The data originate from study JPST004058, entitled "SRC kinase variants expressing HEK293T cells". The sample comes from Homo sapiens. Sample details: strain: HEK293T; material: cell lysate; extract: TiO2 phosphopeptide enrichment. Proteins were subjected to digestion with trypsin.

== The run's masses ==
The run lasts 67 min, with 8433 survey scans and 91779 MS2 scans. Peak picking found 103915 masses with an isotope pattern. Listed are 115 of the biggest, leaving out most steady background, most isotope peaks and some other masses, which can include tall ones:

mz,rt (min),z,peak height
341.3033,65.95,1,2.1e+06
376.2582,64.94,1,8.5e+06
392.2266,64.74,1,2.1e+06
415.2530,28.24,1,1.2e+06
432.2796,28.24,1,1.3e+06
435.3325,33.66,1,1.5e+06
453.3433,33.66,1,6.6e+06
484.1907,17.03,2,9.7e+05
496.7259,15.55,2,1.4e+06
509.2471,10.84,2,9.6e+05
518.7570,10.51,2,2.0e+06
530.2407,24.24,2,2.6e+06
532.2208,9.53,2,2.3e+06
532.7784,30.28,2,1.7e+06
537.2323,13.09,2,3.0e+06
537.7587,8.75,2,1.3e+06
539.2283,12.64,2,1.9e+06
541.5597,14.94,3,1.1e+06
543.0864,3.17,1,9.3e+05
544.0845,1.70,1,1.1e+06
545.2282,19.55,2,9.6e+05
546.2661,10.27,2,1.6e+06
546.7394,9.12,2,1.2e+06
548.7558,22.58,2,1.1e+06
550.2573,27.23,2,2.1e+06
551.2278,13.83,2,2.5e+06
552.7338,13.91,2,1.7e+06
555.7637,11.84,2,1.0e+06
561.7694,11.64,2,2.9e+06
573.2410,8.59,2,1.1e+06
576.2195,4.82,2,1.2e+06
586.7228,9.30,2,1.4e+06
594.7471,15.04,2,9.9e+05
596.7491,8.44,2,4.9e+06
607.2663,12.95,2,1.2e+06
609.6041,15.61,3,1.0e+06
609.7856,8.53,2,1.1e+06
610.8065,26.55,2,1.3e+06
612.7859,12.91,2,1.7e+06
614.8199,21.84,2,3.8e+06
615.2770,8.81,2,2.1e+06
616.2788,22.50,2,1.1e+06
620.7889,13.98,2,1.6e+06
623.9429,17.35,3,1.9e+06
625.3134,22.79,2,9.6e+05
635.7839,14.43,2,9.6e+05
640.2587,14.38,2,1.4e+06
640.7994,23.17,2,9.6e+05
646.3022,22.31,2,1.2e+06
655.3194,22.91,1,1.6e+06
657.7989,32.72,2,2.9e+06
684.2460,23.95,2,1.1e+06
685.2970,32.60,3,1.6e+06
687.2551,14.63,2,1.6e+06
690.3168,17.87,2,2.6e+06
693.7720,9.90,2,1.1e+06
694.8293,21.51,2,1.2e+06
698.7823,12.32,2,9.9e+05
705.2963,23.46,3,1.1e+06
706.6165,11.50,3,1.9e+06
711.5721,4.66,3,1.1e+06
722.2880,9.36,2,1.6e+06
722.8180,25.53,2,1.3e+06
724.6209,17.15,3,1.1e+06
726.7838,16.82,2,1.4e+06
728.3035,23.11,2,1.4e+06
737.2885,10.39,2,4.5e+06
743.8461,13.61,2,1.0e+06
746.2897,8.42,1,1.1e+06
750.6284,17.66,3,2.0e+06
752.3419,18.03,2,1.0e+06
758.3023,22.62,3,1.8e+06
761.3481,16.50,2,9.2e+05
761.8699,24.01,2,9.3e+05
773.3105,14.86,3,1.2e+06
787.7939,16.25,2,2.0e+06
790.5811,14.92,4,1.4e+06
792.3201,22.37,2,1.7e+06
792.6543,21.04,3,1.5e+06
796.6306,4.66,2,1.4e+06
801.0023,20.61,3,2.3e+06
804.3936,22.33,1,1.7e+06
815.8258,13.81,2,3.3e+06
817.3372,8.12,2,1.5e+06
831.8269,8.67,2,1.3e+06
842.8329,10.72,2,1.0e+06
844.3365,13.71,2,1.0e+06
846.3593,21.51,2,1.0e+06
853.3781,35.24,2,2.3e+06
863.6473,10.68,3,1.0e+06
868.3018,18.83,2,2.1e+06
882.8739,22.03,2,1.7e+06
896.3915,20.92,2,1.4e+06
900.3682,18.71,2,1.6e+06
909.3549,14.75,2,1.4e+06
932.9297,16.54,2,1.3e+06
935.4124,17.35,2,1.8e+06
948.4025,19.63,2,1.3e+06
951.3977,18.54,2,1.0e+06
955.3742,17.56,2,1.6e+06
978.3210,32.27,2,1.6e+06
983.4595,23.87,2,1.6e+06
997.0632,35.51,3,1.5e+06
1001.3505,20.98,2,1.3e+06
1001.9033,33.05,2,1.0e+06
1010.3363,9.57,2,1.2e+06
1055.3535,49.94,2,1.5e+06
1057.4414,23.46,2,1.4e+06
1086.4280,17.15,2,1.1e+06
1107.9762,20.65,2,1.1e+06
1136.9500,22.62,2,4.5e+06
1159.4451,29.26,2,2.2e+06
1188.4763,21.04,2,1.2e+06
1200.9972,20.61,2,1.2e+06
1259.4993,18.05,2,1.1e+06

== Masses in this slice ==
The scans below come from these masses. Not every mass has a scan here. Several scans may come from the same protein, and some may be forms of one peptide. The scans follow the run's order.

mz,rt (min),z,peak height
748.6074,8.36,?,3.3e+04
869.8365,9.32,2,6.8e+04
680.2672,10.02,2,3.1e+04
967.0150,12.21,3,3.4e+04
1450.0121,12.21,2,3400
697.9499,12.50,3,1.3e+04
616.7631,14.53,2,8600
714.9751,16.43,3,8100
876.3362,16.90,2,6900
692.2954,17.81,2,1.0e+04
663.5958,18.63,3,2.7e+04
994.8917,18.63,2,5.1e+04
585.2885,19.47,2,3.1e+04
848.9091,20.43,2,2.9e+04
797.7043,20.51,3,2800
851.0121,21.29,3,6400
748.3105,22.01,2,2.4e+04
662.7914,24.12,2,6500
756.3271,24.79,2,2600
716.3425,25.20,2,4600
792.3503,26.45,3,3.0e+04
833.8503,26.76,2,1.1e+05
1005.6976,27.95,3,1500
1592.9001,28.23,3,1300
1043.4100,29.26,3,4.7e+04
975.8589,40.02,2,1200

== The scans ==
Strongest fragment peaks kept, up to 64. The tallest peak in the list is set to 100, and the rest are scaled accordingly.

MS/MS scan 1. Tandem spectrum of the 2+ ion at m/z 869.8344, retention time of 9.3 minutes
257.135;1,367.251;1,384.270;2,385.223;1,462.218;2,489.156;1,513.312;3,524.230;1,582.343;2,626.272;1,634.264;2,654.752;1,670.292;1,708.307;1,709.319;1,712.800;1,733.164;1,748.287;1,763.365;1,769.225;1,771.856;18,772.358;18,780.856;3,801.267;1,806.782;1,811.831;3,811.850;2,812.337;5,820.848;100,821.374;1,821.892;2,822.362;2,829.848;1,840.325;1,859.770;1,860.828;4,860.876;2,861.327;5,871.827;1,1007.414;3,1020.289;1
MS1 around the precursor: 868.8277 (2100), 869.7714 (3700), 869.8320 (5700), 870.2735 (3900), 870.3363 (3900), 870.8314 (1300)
Call: SMVTEEFNGS(ph)DWEK (weak, 50%)
Source protein: Centromere protein V (CENPV, Q7Z7K6), if the peptide is right
Annotated peaks: 820.848 -> prec-H3PO4 2+, 861.327 -> prec-NH3 2+, 860.828 -> prec-H2O 2+, 801.267 -> y6

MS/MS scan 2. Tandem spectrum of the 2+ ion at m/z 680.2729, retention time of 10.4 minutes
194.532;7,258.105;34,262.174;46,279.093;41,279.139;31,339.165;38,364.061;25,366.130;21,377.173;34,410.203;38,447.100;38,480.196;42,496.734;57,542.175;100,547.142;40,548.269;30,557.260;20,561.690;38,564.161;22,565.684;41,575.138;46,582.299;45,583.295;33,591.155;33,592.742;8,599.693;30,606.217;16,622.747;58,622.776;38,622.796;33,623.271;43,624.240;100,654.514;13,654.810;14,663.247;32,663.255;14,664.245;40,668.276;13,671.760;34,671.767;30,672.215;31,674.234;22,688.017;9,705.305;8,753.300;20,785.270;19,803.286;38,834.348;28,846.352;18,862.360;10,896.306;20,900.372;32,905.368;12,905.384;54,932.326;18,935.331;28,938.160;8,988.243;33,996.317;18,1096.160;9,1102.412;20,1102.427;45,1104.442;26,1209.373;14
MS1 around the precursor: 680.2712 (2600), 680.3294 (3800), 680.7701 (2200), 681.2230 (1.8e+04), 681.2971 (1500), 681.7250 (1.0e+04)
Call: EQVAEETS(ph)GDSK (weak, 45%); else EQVAEETSGDS(ph)K (very weak, 35%); else EQVAEET(ph)SGDSK (very weak, 10%)
The peaks do not settle the modification site.
Source protein: Replication factor C subunit 1 (RFC1, P35251)
Annotated peaks (best match): 905.384 -> y9-H3PO4, 1102.427 -> y10, 410.203 -> b4-H2O, 339.165 -> b3-H2O, 803.286 -> y7, 671.760 -> prec-NH3 2+, 258.105 -> b2, 834.348 -> y8-H3PO4, 674.234 -> y6, 557.260 -> b5, 785.270 -> y7-H2O, 932.326 -> y8, 668.276 -> b6-H2O, 705.305 -> y7-H3PO4

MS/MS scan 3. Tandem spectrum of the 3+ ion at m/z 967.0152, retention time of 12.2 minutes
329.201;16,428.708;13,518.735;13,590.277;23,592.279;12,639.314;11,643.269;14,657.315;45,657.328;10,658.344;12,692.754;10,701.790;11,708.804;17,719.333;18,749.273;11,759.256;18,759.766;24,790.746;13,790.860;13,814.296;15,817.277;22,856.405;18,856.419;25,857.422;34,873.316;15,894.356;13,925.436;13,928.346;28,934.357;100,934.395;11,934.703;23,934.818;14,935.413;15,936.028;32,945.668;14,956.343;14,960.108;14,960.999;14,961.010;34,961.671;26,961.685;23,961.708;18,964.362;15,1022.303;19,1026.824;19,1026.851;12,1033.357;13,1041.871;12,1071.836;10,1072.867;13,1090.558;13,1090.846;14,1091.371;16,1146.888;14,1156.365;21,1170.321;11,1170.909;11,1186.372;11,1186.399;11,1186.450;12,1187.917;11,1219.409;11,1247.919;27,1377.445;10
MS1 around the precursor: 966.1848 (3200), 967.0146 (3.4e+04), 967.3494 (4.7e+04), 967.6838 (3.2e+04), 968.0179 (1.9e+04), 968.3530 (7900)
Call: KAQEAEAQS(ph)EDDDEDT(ph)EEEQGEEK (strong, 90%)
Source protein: Nucleolar MIF4G domain-containing protein 1 (NOM1, Q5C9Z4)
Annotated peaks: 934.357 -> prec-H3PO4 3+, 657.315 -> b6, 961.010 -> prec-H2O 3+, 1247.919 -> b21 2+, 856.419 -> b8, 590.277 -> y5, 1022.303 -> y16 2+, 719.333 -> y6, 759.256 -> y12 2+, 1090.846 -> b18 2+, 1146.888 -> b19-NH3 2+, 1072.867 -> y18-H3PO4 2+, 428.708 -> b8 2+, 925.436 -> b9-H3PO4, 1041.871 -> b18-H3PO4 2+, 749.273 -> b13 2+, 1219.409 -> b20 2+, 1186.372 -> y19 2+, 639.314 -> b6-H2O, 1377.445 -> y23-NH3 2+, 692.754 -> y11-H2O 2+

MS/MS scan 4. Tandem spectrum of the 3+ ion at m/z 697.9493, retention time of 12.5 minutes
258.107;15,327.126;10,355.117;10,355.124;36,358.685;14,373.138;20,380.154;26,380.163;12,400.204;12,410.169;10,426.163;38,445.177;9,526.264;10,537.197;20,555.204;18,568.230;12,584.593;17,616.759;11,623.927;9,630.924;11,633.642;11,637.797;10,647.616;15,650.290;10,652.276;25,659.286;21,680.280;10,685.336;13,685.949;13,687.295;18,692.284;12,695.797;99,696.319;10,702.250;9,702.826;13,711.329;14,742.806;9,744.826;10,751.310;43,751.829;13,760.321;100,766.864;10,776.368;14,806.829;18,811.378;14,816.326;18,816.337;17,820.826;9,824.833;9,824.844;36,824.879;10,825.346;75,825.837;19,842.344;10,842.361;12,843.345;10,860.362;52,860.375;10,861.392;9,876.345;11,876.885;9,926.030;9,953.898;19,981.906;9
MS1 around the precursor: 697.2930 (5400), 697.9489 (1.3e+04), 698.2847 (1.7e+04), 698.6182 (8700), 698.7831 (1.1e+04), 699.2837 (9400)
Call: EGGEAEESATDTTS(ph)ETNKR (weak, 40%); else EGGEAEESATDTTSET(ph)NKR (very weak, 15%); else EGGEAEESAT(ph)DTTSETNKR (very weak, 15%); else EGGEAEESATDT(ph)TSETNKR (very weak, 10%)
The peaks do not settle the modification site.
Source protein: Phosphoprotein associated with glycosphingolipid-enriched microdomains 1 (PAG1, Q9NWQ8), if the peptide is right
Annotated peaks (best match): 760.321 -> y13 2+, 695.797 -> y12 2+, 860.362 -> y15 2+, 751.310 -> y13-H2O 2+, 426.163 -> b5-H2O, 355.124 -> b4-H2O, 652.276 -> y11 2+, 373.138 -> b4, 816.326 -> y14-NH3 2+, 687.295 -> y12-NH3 2+, 555.204 -> b6-H2O, 258.107 -> internal-GEA, 358.685 -> y6-H3PO4 2+, 711.329 -> y13-H3PO4 2+, 811.378 -> y15-H3PO4 2+, 692.284 -> prec-NH3 3+, 616.759 -> y10 2+, 824.833 -> y14 2+, 702.250 -> b7, 981.906 -> y18 2+

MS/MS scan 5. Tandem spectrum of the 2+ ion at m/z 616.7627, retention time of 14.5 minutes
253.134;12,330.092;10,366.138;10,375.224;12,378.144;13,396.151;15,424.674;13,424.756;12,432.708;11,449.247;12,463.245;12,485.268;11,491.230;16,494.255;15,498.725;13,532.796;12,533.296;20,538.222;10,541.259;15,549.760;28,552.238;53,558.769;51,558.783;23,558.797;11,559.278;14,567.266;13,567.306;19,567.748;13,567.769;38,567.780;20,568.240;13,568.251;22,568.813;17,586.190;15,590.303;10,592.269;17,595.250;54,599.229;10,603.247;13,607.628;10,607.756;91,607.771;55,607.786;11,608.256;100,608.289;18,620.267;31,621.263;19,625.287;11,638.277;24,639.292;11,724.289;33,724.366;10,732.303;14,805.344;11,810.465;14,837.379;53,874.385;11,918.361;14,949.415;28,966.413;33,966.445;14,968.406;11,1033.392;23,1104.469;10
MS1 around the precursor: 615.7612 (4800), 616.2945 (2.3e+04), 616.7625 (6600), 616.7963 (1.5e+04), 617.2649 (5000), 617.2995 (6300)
Call: EHELEPSS(ph)PK (moderate, 70%); else EHELEPS(ph)SPK (very weak, 25%)
The peaks do not settle the modification site.
Source protein: PHD finger protein 6 (PHF6, Q8IWS0)
Annotated peaks (best match): 608.256 -> prec-NH3 2+, 607.756 -> prec-H2O 2+, 595.250 -> y5, 552.238 -> y9 2+, 837.379 -> y7, 966.413 -> y8, 724.289 -> y6, 620.267 -> b5-H2O, 638.277 -> b5, 567.780 -> prec-H3PO4 2+, 491.230 -> b4-H2O, 396.151 -> b3, 378.144 -> b3-H2O

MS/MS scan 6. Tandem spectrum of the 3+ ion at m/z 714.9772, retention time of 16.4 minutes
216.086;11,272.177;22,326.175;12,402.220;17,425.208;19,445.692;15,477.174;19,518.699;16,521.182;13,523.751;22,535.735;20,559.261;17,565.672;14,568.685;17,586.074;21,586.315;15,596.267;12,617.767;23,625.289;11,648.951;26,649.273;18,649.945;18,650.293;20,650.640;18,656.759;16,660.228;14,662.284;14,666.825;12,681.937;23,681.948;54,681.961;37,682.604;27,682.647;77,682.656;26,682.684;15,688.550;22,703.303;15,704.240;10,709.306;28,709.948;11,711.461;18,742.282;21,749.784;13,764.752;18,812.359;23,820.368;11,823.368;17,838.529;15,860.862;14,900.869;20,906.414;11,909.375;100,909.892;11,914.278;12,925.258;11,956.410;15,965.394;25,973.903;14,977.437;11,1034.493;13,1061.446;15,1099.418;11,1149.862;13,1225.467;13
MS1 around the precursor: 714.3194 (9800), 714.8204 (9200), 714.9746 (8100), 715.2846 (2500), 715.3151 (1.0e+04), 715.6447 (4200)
Call: VPEPPSSHSQGSGPSSGS(ph)PER (weak, 55%); else VPEPPSSHSQGSGPS(ph)SGSPER (very weak, 15%); else VPEPPSSHSQGSGPSS(ph)GSPER (very weak, 15%)
The peaks do not settle the modification site.
Source protein: Centrobin (CNTROB, Q8N137)
Annotated peaks (best match): 909.375 -> y18 2+, 709.306 -> prec-NH3 3+, 965.394 -> y19-NH3 2+, 523.751 -> b10 2+, 900.869 -> y18-NH3 2+, 656.759 -> y13 2+, 973.903 -> y19 2+, 860.862 -> y17 2+, 1225.467 -> y12, 326.175 -> b3

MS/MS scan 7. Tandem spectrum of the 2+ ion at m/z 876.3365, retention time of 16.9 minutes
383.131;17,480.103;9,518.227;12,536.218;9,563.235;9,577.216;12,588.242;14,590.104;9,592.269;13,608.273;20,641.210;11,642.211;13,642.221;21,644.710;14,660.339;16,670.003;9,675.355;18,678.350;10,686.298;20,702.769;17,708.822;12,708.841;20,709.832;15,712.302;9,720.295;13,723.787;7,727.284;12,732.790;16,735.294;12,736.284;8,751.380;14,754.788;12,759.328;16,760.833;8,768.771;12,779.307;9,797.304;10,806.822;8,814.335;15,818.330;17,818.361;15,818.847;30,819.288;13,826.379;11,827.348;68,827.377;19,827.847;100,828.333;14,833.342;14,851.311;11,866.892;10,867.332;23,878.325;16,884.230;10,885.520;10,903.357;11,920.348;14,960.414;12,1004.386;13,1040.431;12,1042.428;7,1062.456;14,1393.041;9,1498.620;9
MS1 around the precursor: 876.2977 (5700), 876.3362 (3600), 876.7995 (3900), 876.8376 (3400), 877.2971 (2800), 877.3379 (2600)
Call: SKS(ph)EEAHAEDSVMDH (weak, 55%); else S(ph)KSEEAHAEDSVMDH (very weak, 15%)
The peaks do not settle the modification site.
Source protein: SERPINE1 mRNA-binding protein 1 (SERBP1, Q8NC51), if the peptide is right
Annotated peaks (best match): 827.847 -> prec-H3PO4 2+ isotope, 827.348 -> prec-H3PO4 2+, 867.332 -> prec-H2O 2+, 383.131 -> b3, 588.242 -> y5, 920.348 -> b8, 1040.431 -> y9, 768.771 -> y13 2+, 641.210 -> b5, 903.357 -> y8, 1498.620 -> b14-H3PO4

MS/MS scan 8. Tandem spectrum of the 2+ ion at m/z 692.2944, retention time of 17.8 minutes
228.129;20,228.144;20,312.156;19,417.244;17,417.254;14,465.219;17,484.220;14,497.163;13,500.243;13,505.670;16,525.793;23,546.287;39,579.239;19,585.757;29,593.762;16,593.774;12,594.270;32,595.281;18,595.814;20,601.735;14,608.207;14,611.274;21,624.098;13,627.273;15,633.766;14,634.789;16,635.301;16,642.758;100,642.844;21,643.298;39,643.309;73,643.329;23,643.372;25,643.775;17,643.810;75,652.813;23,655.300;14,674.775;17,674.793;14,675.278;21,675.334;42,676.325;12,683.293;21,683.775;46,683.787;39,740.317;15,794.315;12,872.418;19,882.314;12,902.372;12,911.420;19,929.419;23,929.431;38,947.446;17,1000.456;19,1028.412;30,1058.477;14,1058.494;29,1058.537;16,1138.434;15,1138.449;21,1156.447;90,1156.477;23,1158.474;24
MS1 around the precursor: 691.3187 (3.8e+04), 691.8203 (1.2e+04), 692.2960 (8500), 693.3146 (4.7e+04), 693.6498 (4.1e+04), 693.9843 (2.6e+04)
Call: VQEGS(ph)QEEELR (very strong, 99%)
Source protein: FYVE and coiled-coil domain-containing protein 1 (FYCO1, Q9BQS8)
Annotated peaks: 642.758 -> y10 2+, 1156.447 -> y9, 643.309 -> prec-H3PO4 2+, 683.775 -> prec-NH3 2+, 675.334 -> y5, 546.287 -> y4, 929.431 -> y8-H3PO4, 611.274 -> b6-H3PO4, 1138.449 -> y9-H2O, 683.293 -> prec-H2O 2+, 872.418 -> y7-H3PO4, 465.219 -> y8-H3PO4 2+, 417.244 -> y3, 740.317 -> b7-H3PO4, 1058.477 -> y9-H3PO4, 593.774 -> y10-H3PO4 2+

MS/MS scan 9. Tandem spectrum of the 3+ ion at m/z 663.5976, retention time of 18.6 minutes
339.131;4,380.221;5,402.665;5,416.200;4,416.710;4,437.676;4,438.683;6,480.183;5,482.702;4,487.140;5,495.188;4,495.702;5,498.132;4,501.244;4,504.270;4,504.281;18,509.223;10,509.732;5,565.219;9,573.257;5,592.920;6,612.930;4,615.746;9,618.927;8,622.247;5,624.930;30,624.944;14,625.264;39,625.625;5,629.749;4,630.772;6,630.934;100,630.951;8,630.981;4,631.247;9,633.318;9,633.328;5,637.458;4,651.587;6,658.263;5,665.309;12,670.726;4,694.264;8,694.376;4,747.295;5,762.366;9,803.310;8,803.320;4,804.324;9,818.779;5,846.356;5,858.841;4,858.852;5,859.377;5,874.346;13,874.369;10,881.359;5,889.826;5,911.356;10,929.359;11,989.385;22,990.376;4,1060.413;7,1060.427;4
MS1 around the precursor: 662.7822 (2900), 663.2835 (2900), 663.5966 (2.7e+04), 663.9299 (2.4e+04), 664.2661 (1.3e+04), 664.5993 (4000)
Call: DTREEDGADAS(ph)EEDLTR (very strong, 99%)
Source protein: Glutamate-rich protein 1 (ERICH1, Q86X53)
Annotated peaks: 630.934 -> prec-H3PO4 3+, 989.385 -> b9, 504.281 -> y4, 874.346 -> b8, 929.359 -> y7, 509.223 -> y9-H3PO4 2+, 911.356 -> y7-H2O, 762.366 -> y6, 565.219 -> b11-H3PO4 2+, 633.318 -> y5, 694.264 -> b13-H3PO4 2+, 1060.413 -> b10, 630.772 -> y12-H3PO4 2+, 622.247 -> y11 2+, 846.356 -> a8, 573.257 -> y11-H3PO4 2+, 858.841 -> b16-H3PO4 2+, 803.320 -> b7, 495.188 -> b9 2+, 629.749 -> b12-H3PO4 2+, 416.200 -> y7-H3PO4 2+, 437.676 -> b8 2+

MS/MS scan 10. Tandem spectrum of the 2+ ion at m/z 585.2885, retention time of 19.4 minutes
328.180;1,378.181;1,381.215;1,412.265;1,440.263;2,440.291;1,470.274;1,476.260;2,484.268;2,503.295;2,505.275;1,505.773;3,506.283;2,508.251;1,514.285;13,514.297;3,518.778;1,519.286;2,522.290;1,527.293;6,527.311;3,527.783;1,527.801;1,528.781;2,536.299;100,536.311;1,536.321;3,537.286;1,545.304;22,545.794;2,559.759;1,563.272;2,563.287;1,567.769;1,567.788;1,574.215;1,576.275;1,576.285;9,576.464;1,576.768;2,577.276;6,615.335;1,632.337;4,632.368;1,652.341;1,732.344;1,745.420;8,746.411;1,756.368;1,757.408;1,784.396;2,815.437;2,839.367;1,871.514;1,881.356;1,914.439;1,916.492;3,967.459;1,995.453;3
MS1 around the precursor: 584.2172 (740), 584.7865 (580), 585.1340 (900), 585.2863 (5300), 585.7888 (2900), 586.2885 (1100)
Call: RTS(ph)IETNIR (moderate, 70%); else RT(ph)SIETNIR (very weak, 30%)
The peaks do not settle the modification site.
Source protein: POU domain, class 2, transcription factor 1 (POU2F1, P14859) (or a close relative)
Annotated peaks (best match): 536.299 -> prec-H3PO4 2+, 576.285 -> prec-H2O 2+, 745.420 -> y6, 632.337 -> y5, 995.453 -> b8, 440.263 -> b4-H3PO4, 503.295 -> y4, 784.396 -> b7-H3PO4, 576.768 -> prec-NH3 2+, 967.459 -> a8

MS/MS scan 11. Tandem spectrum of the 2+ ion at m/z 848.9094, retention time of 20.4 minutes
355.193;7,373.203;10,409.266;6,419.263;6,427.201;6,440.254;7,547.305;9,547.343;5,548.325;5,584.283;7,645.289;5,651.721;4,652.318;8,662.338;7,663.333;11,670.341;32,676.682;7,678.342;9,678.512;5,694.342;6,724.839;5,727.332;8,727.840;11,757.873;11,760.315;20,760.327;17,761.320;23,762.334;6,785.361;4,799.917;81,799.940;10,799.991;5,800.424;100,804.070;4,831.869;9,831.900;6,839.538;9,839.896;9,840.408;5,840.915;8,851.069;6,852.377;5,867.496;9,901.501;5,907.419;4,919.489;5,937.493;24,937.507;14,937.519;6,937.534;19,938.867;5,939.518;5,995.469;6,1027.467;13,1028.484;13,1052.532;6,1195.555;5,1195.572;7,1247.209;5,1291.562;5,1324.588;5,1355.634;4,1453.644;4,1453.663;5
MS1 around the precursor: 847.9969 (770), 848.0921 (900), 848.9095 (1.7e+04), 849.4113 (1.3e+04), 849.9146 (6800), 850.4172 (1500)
Call: IHRAS(ph)DPGLPAEEPK (strong, 90%)
Source protein: Multifunctional protein CAD (CAD, P27708)
Annotated peaks: 800.424 -> prec-H3PO4 2+ isotope, 799.917 -> prec-H3PO4 2+, 670.341 -> y6, 937.493 -> y9, 760.315 -> b6, 1027.467 -> b9, 373.203 -> y3, 839.896 -> prec-H2O 2+, 678.342 -> b13-H3PO4 2+, 547.305 -> b5-H3PO4, 652.318 -> y6-H2O, 727.332 -> b13 2+, 840.915 -> prec-NH3 2+ isotope, 662.338 -> b6-H3PO4, 355.193 -> y3-H2O, 1052.532 -> y10, 840.408 -> prec-NH3 2+, 919.489 -> y9-H2O, 1195.555 -> b11, 1324.588 -> b12, 645.289 -> b5, 1453.644 -> b13

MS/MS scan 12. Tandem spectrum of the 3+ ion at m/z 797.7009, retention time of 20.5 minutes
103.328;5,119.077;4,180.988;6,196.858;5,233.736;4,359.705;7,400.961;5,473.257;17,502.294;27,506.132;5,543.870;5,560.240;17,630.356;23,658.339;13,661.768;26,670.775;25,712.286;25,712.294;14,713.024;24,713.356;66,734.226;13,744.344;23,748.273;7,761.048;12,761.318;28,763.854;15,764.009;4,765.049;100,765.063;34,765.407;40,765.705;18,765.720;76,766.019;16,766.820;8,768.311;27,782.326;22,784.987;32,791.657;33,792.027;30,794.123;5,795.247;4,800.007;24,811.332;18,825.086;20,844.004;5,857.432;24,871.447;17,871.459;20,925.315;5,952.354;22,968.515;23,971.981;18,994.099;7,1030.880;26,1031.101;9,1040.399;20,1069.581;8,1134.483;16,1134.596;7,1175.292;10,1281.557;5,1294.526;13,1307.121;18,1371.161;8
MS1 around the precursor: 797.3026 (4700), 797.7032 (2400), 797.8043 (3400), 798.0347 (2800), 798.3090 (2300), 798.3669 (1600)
Call: SS(ph)PVNNHHSPGQTPTLGQPEAR (very weak, 25%); else S(ph)SPVNNHHSPGQTPTLGQPEAR (very weak, 20%); else SSPVNNHHS(ph)PGQTPTLGQPEAR (very weak, 15%)
The peaks do not settle the modification site.
Source protein: Centrosomal protein of 170 kDa (CEP170, Q5SW79) (or a close relative), if the peptide is right
Annotated peaks (best match): 765.049 -> prec-H3PO4 3+, 792.027 -> prec-NH3 3+, 661.768 -> b12 2+, 713.024 -> y20 3+, 968.515 -> y9, 1040.399 -> b9, 871.459 -> y8, 811.332 -> b15 2+, 712.294 -> b13 2+, 1069.581 -> y10

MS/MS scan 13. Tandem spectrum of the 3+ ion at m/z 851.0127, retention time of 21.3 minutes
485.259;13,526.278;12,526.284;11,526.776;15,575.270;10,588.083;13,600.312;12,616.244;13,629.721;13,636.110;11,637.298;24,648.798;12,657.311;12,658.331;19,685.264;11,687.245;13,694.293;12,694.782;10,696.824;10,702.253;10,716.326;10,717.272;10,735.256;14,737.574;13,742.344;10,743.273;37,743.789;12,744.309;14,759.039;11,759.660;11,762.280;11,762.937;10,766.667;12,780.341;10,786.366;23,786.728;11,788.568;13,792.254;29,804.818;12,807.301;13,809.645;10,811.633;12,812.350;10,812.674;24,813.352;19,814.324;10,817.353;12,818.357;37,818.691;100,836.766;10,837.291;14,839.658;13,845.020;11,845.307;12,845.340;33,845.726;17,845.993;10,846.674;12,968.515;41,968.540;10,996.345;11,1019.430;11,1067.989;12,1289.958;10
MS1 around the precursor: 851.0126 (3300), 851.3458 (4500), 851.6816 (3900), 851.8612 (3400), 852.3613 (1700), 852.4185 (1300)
Call: SS(ph)PVNNHHS(ph)PGQT(ph)PTLGQPEAR (very weak, 30%); else S(ph)SPVNNHHS(ph)PGQT(ph)PTLGQPEAR (very weak, 10%)
The peaks do not settle the modification site.
Source protein: Centrosomal protein of 170 kDa (CEP170, Q5SW79) (or a close relative), if the peptide is right
Annotated peaks (best match): 818.691 -> prec-H3PO4 3+ isotope, 968.515 -> y9, 818.357 -> prec-H3PO4 3+, 743.273 -> b13-H3PO4 2+, 845.340 -> prec-NH3 3+, 792.254 -> b13 2+, 526.776 -> y10-H3PO4 2+ isotope, 600.312 -> y5, 526.278 -> y10-H3PO4 2+, 845.020 -> prec-H2O 3+, 575.270 -> y10 2+, 716.326 -> y13 2+

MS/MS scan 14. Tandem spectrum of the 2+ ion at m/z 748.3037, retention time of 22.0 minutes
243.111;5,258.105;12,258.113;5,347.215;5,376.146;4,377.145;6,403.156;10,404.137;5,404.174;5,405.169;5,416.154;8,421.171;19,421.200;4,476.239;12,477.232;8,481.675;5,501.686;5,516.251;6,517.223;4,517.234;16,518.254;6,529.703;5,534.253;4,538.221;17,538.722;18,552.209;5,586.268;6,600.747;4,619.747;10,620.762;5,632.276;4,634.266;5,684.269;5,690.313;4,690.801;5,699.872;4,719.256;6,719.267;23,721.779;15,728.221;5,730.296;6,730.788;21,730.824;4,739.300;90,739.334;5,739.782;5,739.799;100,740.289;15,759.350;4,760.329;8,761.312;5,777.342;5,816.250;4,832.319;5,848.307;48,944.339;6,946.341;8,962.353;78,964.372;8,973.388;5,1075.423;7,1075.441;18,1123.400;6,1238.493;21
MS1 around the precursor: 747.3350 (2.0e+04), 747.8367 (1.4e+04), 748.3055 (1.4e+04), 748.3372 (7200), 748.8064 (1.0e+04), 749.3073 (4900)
Call: QEYLNEY(ph)EAEK (very strong, 99%)
Source protein: SWI/SNF-related matrix-associated actin-dependent regulator of chromatin subfamily E member 1 (SMARCE1, Q969G3)
Annotated peaks: 739.799 -> prec-H2O 2+ isotope, 739.300 -> prec-H2O 2+, 962.353 -> y7, 848.307 -> y6, 719.267 -> y5, 1238.493 -> y9, 421.171 -> b3, 1075.441 -> y8, 538.722 -> y8 2+ isotope, 538.221 -> y8 2+, 517.234 -> b4-NH3, 258.105 -> b2, 476.239 -> y4, 403.156 -> b3-H2O, 619.747 -> y9 2+, 760.329 -> b6-NH3, 944.339 -> y7-H2O, 516.251 -> b4-H2O, 739.782 -> prec-NH3 2+, 481.675 -> y7 2+, 684.269 -> y10 2+, 777.342 -> b6, 529.703 -> y8-NH3 2+, 534.253 -> b4

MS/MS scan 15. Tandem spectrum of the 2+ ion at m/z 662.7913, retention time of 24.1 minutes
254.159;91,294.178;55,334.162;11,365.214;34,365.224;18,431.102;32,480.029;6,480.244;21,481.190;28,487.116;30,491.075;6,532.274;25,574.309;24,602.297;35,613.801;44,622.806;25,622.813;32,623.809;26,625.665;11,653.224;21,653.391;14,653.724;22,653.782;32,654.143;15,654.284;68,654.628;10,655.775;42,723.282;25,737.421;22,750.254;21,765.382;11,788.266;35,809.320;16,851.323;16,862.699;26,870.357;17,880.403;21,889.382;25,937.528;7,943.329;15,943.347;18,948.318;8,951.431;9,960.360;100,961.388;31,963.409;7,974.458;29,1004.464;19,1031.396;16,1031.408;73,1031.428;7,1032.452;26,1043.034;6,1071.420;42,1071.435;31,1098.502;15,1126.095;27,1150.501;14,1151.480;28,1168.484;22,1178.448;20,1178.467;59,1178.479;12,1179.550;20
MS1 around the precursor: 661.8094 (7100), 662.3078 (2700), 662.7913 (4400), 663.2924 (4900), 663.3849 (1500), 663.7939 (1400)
Call: RPGYGAY(ph)DAFK (very strong, 98%)
Source protein: Eukaryotic translation initiation factor 2 subunit 1 (EIF2S1, P05198)
Annotated peaks: 960.360 -> b8, 254.159 -> b2, 654.284 -> prec-NH3 2+, 1178.467 -> b10, 294.178 -> y2, 613.801 -> prec-H3PO4 2+, 1071.420 -> y9, 602.297 -> b6, 365.214 -> y3, 653.782 -> prec-H2O 2+, 723.282 -> y5, 574.309 -> a6, 1168.484 -> y10, 480.244 -> y4, 851.323 -> y7, 1031.396 -> b9, 943.329 -> b8-NH3

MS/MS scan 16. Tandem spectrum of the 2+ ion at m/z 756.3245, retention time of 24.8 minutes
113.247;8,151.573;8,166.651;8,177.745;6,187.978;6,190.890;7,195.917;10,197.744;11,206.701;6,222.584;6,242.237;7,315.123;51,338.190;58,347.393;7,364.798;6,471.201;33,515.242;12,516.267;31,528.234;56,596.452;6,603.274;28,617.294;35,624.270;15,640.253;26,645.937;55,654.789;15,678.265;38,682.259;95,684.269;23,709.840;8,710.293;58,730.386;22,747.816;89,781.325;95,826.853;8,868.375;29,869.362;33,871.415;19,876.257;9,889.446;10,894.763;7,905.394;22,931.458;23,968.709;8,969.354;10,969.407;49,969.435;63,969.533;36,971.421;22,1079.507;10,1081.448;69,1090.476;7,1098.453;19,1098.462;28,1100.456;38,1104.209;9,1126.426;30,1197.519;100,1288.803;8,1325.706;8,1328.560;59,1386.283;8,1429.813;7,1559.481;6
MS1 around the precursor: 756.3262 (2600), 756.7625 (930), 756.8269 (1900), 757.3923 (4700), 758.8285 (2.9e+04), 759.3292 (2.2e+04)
Call: GQEVETSVTY(ph)YR (moderate, 80%); else GQEVETSVTYY(ph)R (very weak, 15%)
The peaks do not settle the modification site.
Source protein: Cytochrome b5 type B (CYB5B, O43169)
Annotated peaks (best match): 1197.519 -> y9, 682.259 -> y4, 781.325 -> y5, 747.816 -> prec-NH3 2+, 969.407 -> y7, 1098.453 -> y8

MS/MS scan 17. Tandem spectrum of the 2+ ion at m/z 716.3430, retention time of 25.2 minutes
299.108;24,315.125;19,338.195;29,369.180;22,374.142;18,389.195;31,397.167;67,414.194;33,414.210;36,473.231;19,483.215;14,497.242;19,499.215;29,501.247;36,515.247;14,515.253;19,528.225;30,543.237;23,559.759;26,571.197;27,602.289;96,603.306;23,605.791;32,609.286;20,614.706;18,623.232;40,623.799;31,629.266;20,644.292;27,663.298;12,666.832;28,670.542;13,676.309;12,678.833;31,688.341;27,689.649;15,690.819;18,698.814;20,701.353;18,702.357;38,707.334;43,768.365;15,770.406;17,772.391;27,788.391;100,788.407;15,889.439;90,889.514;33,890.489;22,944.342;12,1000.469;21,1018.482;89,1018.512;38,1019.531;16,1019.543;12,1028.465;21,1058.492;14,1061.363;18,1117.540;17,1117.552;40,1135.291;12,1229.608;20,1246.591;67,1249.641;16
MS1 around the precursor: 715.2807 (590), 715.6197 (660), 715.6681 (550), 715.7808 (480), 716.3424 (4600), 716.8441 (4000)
Call: GQEVETSVTYYR (very strong, 99%)
Source protein: Cytochrome b5 type B (CYB5B, O43169)
Annotated peaks: 788.391 -> y6, 602.289 -> y4, 889.439 -> y7, 1018.482 -> y8, 1246.591 -> y10, 397.167 -> b4-NH3, 707.334 -> prec-H2O 2+, 1117.552 -> y9, 501.247 -> y3, 414.194 -> b4, 623.799 -> y10 2+, 678.833 -> y11-H2O 2+, 644.292 -> b6, 543.237 -> b5, 1000.469 -> y8-H2O, 315.125 -> b3, 701.353 -> y5, 515.247 -> a5

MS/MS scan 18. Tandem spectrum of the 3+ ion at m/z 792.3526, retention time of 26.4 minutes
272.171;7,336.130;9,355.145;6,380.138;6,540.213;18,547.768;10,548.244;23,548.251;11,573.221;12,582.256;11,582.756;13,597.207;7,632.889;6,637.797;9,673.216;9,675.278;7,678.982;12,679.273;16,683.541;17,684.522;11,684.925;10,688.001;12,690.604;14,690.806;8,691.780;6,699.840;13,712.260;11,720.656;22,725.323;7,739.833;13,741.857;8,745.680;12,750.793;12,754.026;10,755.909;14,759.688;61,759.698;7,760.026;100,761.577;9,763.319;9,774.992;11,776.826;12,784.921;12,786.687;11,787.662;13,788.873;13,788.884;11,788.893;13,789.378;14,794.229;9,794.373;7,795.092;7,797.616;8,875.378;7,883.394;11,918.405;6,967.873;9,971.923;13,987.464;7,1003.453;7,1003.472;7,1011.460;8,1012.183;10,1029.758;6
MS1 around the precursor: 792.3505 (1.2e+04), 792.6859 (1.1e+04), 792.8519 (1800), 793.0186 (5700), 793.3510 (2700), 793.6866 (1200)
Call: TDHGAEIVYKS(ph)PVVSGDTS(ph)PR (weak, 55%); else TDHGAEIVY(ph)KSPVVSGDTS(ph)PR (very weak, 15%); else TDHGAEIVYKSPVVS(ph)GDTS(ph)PR (very weak, 10%); else TDHGAEIVYKS(ph)PVVSGDT(ph)SPR (very weak, 5%)
The peaks do not settle the modification site.
Source protein: Microtubule-associated protein tau (MAPT, P10636)
Annotated peaks (best match): 760.026 -> prec-H3PO4 3+ isotope, 759.688 -> prec-H3PO4 3+, 540.213 -> y4, 789.378 -> b14 2+ isotope, 788.873 -> b14 2+, 582.756 -> y11-H3PO4 2+ isotope, 776.826 -> y13 2+, 786.687 -> prec-NH3 3+, 582.256 -> y11-H3PO4 2+, 712.260 -> y6, 336.130 -> b3-H2O, 1011.460 -> y18 2+, 272.171 -> y2, 1003.453 -> b19-H3PO4 2+, 918.405 -> b17 2+

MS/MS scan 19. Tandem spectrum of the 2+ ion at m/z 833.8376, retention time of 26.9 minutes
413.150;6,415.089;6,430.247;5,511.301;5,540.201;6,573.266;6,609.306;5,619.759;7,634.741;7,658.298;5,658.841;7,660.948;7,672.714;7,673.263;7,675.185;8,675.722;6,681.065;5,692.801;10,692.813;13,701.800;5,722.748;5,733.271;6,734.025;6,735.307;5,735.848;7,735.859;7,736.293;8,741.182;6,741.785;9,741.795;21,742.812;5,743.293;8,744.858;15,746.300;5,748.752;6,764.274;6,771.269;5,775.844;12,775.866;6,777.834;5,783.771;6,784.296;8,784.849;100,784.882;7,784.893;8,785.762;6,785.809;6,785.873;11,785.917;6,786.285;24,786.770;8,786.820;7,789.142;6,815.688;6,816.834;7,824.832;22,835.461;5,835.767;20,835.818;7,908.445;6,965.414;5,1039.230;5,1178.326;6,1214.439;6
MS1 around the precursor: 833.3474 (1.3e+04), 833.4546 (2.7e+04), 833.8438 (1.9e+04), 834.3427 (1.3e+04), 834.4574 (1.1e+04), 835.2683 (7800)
Call: SPS(ph)RSSWLS(ph)TEGGR (very weak, 15%); else SPS(ph)RS(ph)SWLSTEGGR (very weak, 10%); else SPS(ph)RSS(ph)WLSTEGGR (very weak, 5%); else SPS(ph)RSSWLST(ph)EGGR (very weak, 5%)
The peaks do not settle the modification site.
Source protein: Rab11 family-interacting protein 5 (RAB11FIP5, Q9BXF6), if the peptide is right
Annotated peaks (best match): 784.849 -> prec-H3PO4 2+, 824.832 -> prec-H2O 2+, 741.795 -> y12 2+, 692.801 -> y12-H3PO4 2+, 733.271 -> y12-NH3 2+, 609.306 -> y11-H3PO4 2+, 658.298 -> y11 2+

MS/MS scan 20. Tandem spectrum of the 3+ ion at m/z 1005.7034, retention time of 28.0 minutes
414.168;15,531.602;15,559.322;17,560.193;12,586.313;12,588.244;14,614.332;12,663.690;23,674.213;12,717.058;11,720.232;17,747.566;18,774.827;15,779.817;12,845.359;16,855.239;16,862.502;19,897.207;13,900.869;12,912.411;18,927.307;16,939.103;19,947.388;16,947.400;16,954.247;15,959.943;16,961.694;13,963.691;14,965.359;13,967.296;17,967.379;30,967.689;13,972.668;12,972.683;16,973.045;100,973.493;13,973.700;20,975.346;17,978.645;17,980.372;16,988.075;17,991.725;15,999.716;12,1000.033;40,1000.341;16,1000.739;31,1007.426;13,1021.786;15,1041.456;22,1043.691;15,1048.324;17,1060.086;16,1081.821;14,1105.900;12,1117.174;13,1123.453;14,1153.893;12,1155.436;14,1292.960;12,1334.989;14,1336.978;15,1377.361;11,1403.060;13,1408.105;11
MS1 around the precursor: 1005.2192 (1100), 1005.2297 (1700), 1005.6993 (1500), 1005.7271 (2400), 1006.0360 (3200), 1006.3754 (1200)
Call: HSTSPSLDSEYNEELNEDDS(ph)QS(ph)DEK (very weak, 25%); else HSTSPSLDSEY(ph)NEELNEDDS(ph)QSDEK (very weak, 5%)
The peaks do not settle the modification site.
Source protein: Replication factor C subunit 1 (RFC1, P35251), if the peptide is right
Annotated peaks (best match): 973.045 -> prec-H3PO4 3+, 1000.033 -> prec-NH3 3+, 663.690 -> y10 2+, 1041.456 -> b10, 912.411 -> b9, 720.232 -> y11 2+, 845.359 -> b15 2+, 1336.978 -> y22-NH3 2+, 999.716 -> prec-H2O 3+, 779.817 -> b14-H2O 2+, 1292.960 -> y21-H2O 2+

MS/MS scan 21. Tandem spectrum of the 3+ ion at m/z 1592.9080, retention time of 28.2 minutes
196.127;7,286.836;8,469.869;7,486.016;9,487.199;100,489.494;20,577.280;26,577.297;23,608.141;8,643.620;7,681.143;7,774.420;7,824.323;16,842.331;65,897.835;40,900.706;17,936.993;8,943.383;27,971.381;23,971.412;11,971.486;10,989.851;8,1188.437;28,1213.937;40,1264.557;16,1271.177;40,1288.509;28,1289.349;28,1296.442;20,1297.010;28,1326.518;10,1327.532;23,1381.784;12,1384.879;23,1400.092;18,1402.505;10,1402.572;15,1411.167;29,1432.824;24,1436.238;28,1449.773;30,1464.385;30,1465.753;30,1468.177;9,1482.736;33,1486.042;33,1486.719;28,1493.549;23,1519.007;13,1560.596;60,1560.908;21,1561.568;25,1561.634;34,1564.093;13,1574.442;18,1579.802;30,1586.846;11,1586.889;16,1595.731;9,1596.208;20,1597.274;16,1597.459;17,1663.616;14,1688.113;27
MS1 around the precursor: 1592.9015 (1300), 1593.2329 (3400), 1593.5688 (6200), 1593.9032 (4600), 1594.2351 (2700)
Call: VEEEPEEEPEET(ph)AEDTTEDTEQDEDEEMDVGT(ph)DEEEETAK (very weak, 10%); else VEEEPEEEPEETAEDT(ph)TEDTEQDEDEEMDVGT(ph)DEEEETAK (very weak, 10%); else VEEEPEEEPEETAEDTT(ph)EDTEQDEDEEMDVGT(ph)DEEEETAK (very weak, 10%); else VEEEPEEEPEET(ph)AEDTTEDTEQDEDEEMDVGTDEEEET(ph)AK (very weak, 5%)
The peaks do not settle the modification site.
Source protein: Endoplasmin (HSP90B1, P14625), if the peptide is right
Annotated peaks (best match): 487.199 -> b4, 842.331 -> b7, 1188.437 -> y10, 943.383 -> a8, 577.280 -> y5, 971.381 -> b8, 824.323 -> b7-H2O, 1586.889 -> prec-H2O 3+, 1326.518 -> b11, 1402.505 -> y12

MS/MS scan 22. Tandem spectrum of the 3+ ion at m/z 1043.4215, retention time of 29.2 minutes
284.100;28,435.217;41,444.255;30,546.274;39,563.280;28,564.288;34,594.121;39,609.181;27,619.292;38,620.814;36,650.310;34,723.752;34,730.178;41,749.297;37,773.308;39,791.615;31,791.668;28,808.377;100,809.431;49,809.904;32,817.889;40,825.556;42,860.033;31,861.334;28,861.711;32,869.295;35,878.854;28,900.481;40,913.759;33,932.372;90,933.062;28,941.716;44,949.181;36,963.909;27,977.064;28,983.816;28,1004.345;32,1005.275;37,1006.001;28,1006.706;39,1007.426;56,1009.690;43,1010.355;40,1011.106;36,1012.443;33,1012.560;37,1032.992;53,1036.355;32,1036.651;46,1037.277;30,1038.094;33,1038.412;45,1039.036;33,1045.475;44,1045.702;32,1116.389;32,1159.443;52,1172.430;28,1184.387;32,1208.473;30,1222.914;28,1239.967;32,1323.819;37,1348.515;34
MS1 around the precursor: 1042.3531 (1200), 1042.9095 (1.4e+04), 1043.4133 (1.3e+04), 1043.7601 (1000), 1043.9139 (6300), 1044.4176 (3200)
Call: unassigned

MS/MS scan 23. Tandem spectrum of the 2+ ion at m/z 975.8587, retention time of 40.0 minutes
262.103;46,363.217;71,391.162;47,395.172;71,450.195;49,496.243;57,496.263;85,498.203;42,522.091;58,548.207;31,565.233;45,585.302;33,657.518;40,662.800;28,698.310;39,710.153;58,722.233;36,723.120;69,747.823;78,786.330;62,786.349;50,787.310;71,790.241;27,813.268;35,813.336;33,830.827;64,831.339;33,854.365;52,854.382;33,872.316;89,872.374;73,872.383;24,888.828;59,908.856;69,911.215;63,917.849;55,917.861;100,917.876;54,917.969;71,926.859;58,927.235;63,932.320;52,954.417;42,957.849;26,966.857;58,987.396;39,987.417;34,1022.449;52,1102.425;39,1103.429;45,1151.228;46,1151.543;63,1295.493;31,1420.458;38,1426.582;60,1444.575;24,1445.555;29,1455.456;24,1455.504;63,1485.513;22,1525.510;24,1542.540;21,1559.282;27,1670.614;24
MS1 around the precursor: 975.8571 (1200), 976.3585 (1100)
Call: SSSFSS(ph)WDDSSDSYWK (weak, 60%); else SSSFS(ph)SWDDSSDSYWK (very weak, 35%)
The peaks do not settle the modification site.
Source protein: ADP-ribosylation factor GTPase-activating protein 3 (ARFGAP3, Q9NP61)
Annotated peaks (best match): 496.263 -> y3, 872.374 -> y7, 1455.504 -> y11, 888.828 -> y14 2+, 926.859 -> prec-H3PO4 2+, 966.857 -> prec-H2O 2+, 854.365 -> y7-H2O, 391.162 -> b4-H2O, 262.103 -> b3, 565.233 -> b6-H3PO4, 1103.429 -> y9 isotope, 698.310 -> y5, 987.396 -> y8, 1102.425 -> y9, 1525.510 -> y12-NH3, 1444.575 -> y12-H3PO4, 1455.456 -> b13, 1542.540 -> y12

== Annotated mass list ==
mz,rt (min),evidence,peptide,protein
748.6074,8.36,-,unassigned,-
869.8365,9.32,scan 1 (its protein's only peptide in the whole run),SMVTEEFNGS(ph)DWEK (uncertain),"CENPV, if the peptide is right (rests on one peptide)"
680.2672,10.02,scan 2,EQVAEETS(ph)GDSK (site uncertain),RFC1
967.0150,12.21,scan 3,KAQEAEAQS(ph)EDDDEDT(ph)EEEQGEEK,NOM1
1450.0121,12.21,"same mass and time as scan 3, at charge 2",KAQEAEAQS(ph)EDDDEDT(ph)EEEQGEEK,NOM1
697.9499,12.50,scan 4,EGGEAEESATDTTS(ph)ETNKR (only a guess),"PAG1, if the peptide is right"
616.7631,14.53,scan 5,EHELEPSS(ph)PK (site uncertain),PHF6
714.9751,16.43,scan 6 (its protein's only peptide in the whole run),VPEPPSSHSQGSGPSSGS(ph)PER (site uncertain),CNTROB (rests on one peptide)
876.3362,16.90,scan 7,SKS(ph)EEAHAEDSVMDH (uncertain),"SERBP1, if the peptide is right"
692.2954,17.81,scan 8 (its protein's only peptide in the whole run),VQEGS(ph)QEEELR,FYCO1 (rests on one peptide)
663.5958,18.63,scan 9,DTREEDGADAS(ph)EEDLTR,ERICH1
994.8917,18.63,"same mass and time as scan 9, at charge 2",DTREEDGADAS(ph)EEDLTR,ERICH1
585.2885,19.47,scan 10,RTS(ph)IETNIR (site uncertain),POU2F1 (or a close relative)
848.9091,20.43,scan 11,IHRAS(ph)DPGLPAEEPK,CAD
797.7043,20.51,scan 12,SS(ph)PVNNHHSPGQTPTLGQPEAR (only a guess),"CEP170 (or a close relative), if the peptide is right"
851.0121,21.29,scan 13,SS(ph)PVNNHHS(ph)PGQT(ph)PTLGQPEAR (only a guess),"CEP170 (or a close relative), if the peptide is right"
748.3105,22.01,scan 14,QEYLNEY(ph)EAEK,SMARCE1
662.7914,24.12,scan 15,RPGYGAY(ph)DAFK,EIF2S1
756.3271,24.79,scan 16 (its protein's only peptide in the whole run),GQEVETSVTY(ph)YR (site uncertain),CYB5B (rests on one peptide)
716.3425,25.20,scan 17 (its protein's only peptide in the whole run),GQEVETSVTYYR,CYB5B (rests on one peptide)
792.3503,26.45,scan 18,TDHGAEIVYKS(ph)PVVSGDTS(ph)PR (site uncertain),MAPT
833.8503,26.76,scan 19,SPS(ph)RSSWLS(ph)TEGGR (only a guess),"RAB11FIP5, if the peptide is right"
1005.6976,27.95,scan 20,HSTSPSLDSEYNEELNEDDS(ph)QS(ph)DEK (only a guess),"RFC1, if the peptide is right"
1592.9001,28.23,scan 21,VEEEPEEEPEET(ph)AEDTTEDTEQDEDEEMDVGT(ph)DEEEETAK (only a guess),"HSP90B1, if the peptide is right"
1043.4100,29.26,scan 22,unassigned,-
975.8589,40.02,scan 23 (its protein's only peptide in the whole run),SSSFSS(ph)WDDSSDSYWK (site uncertain),ARFGAP3 (rests on one peptide)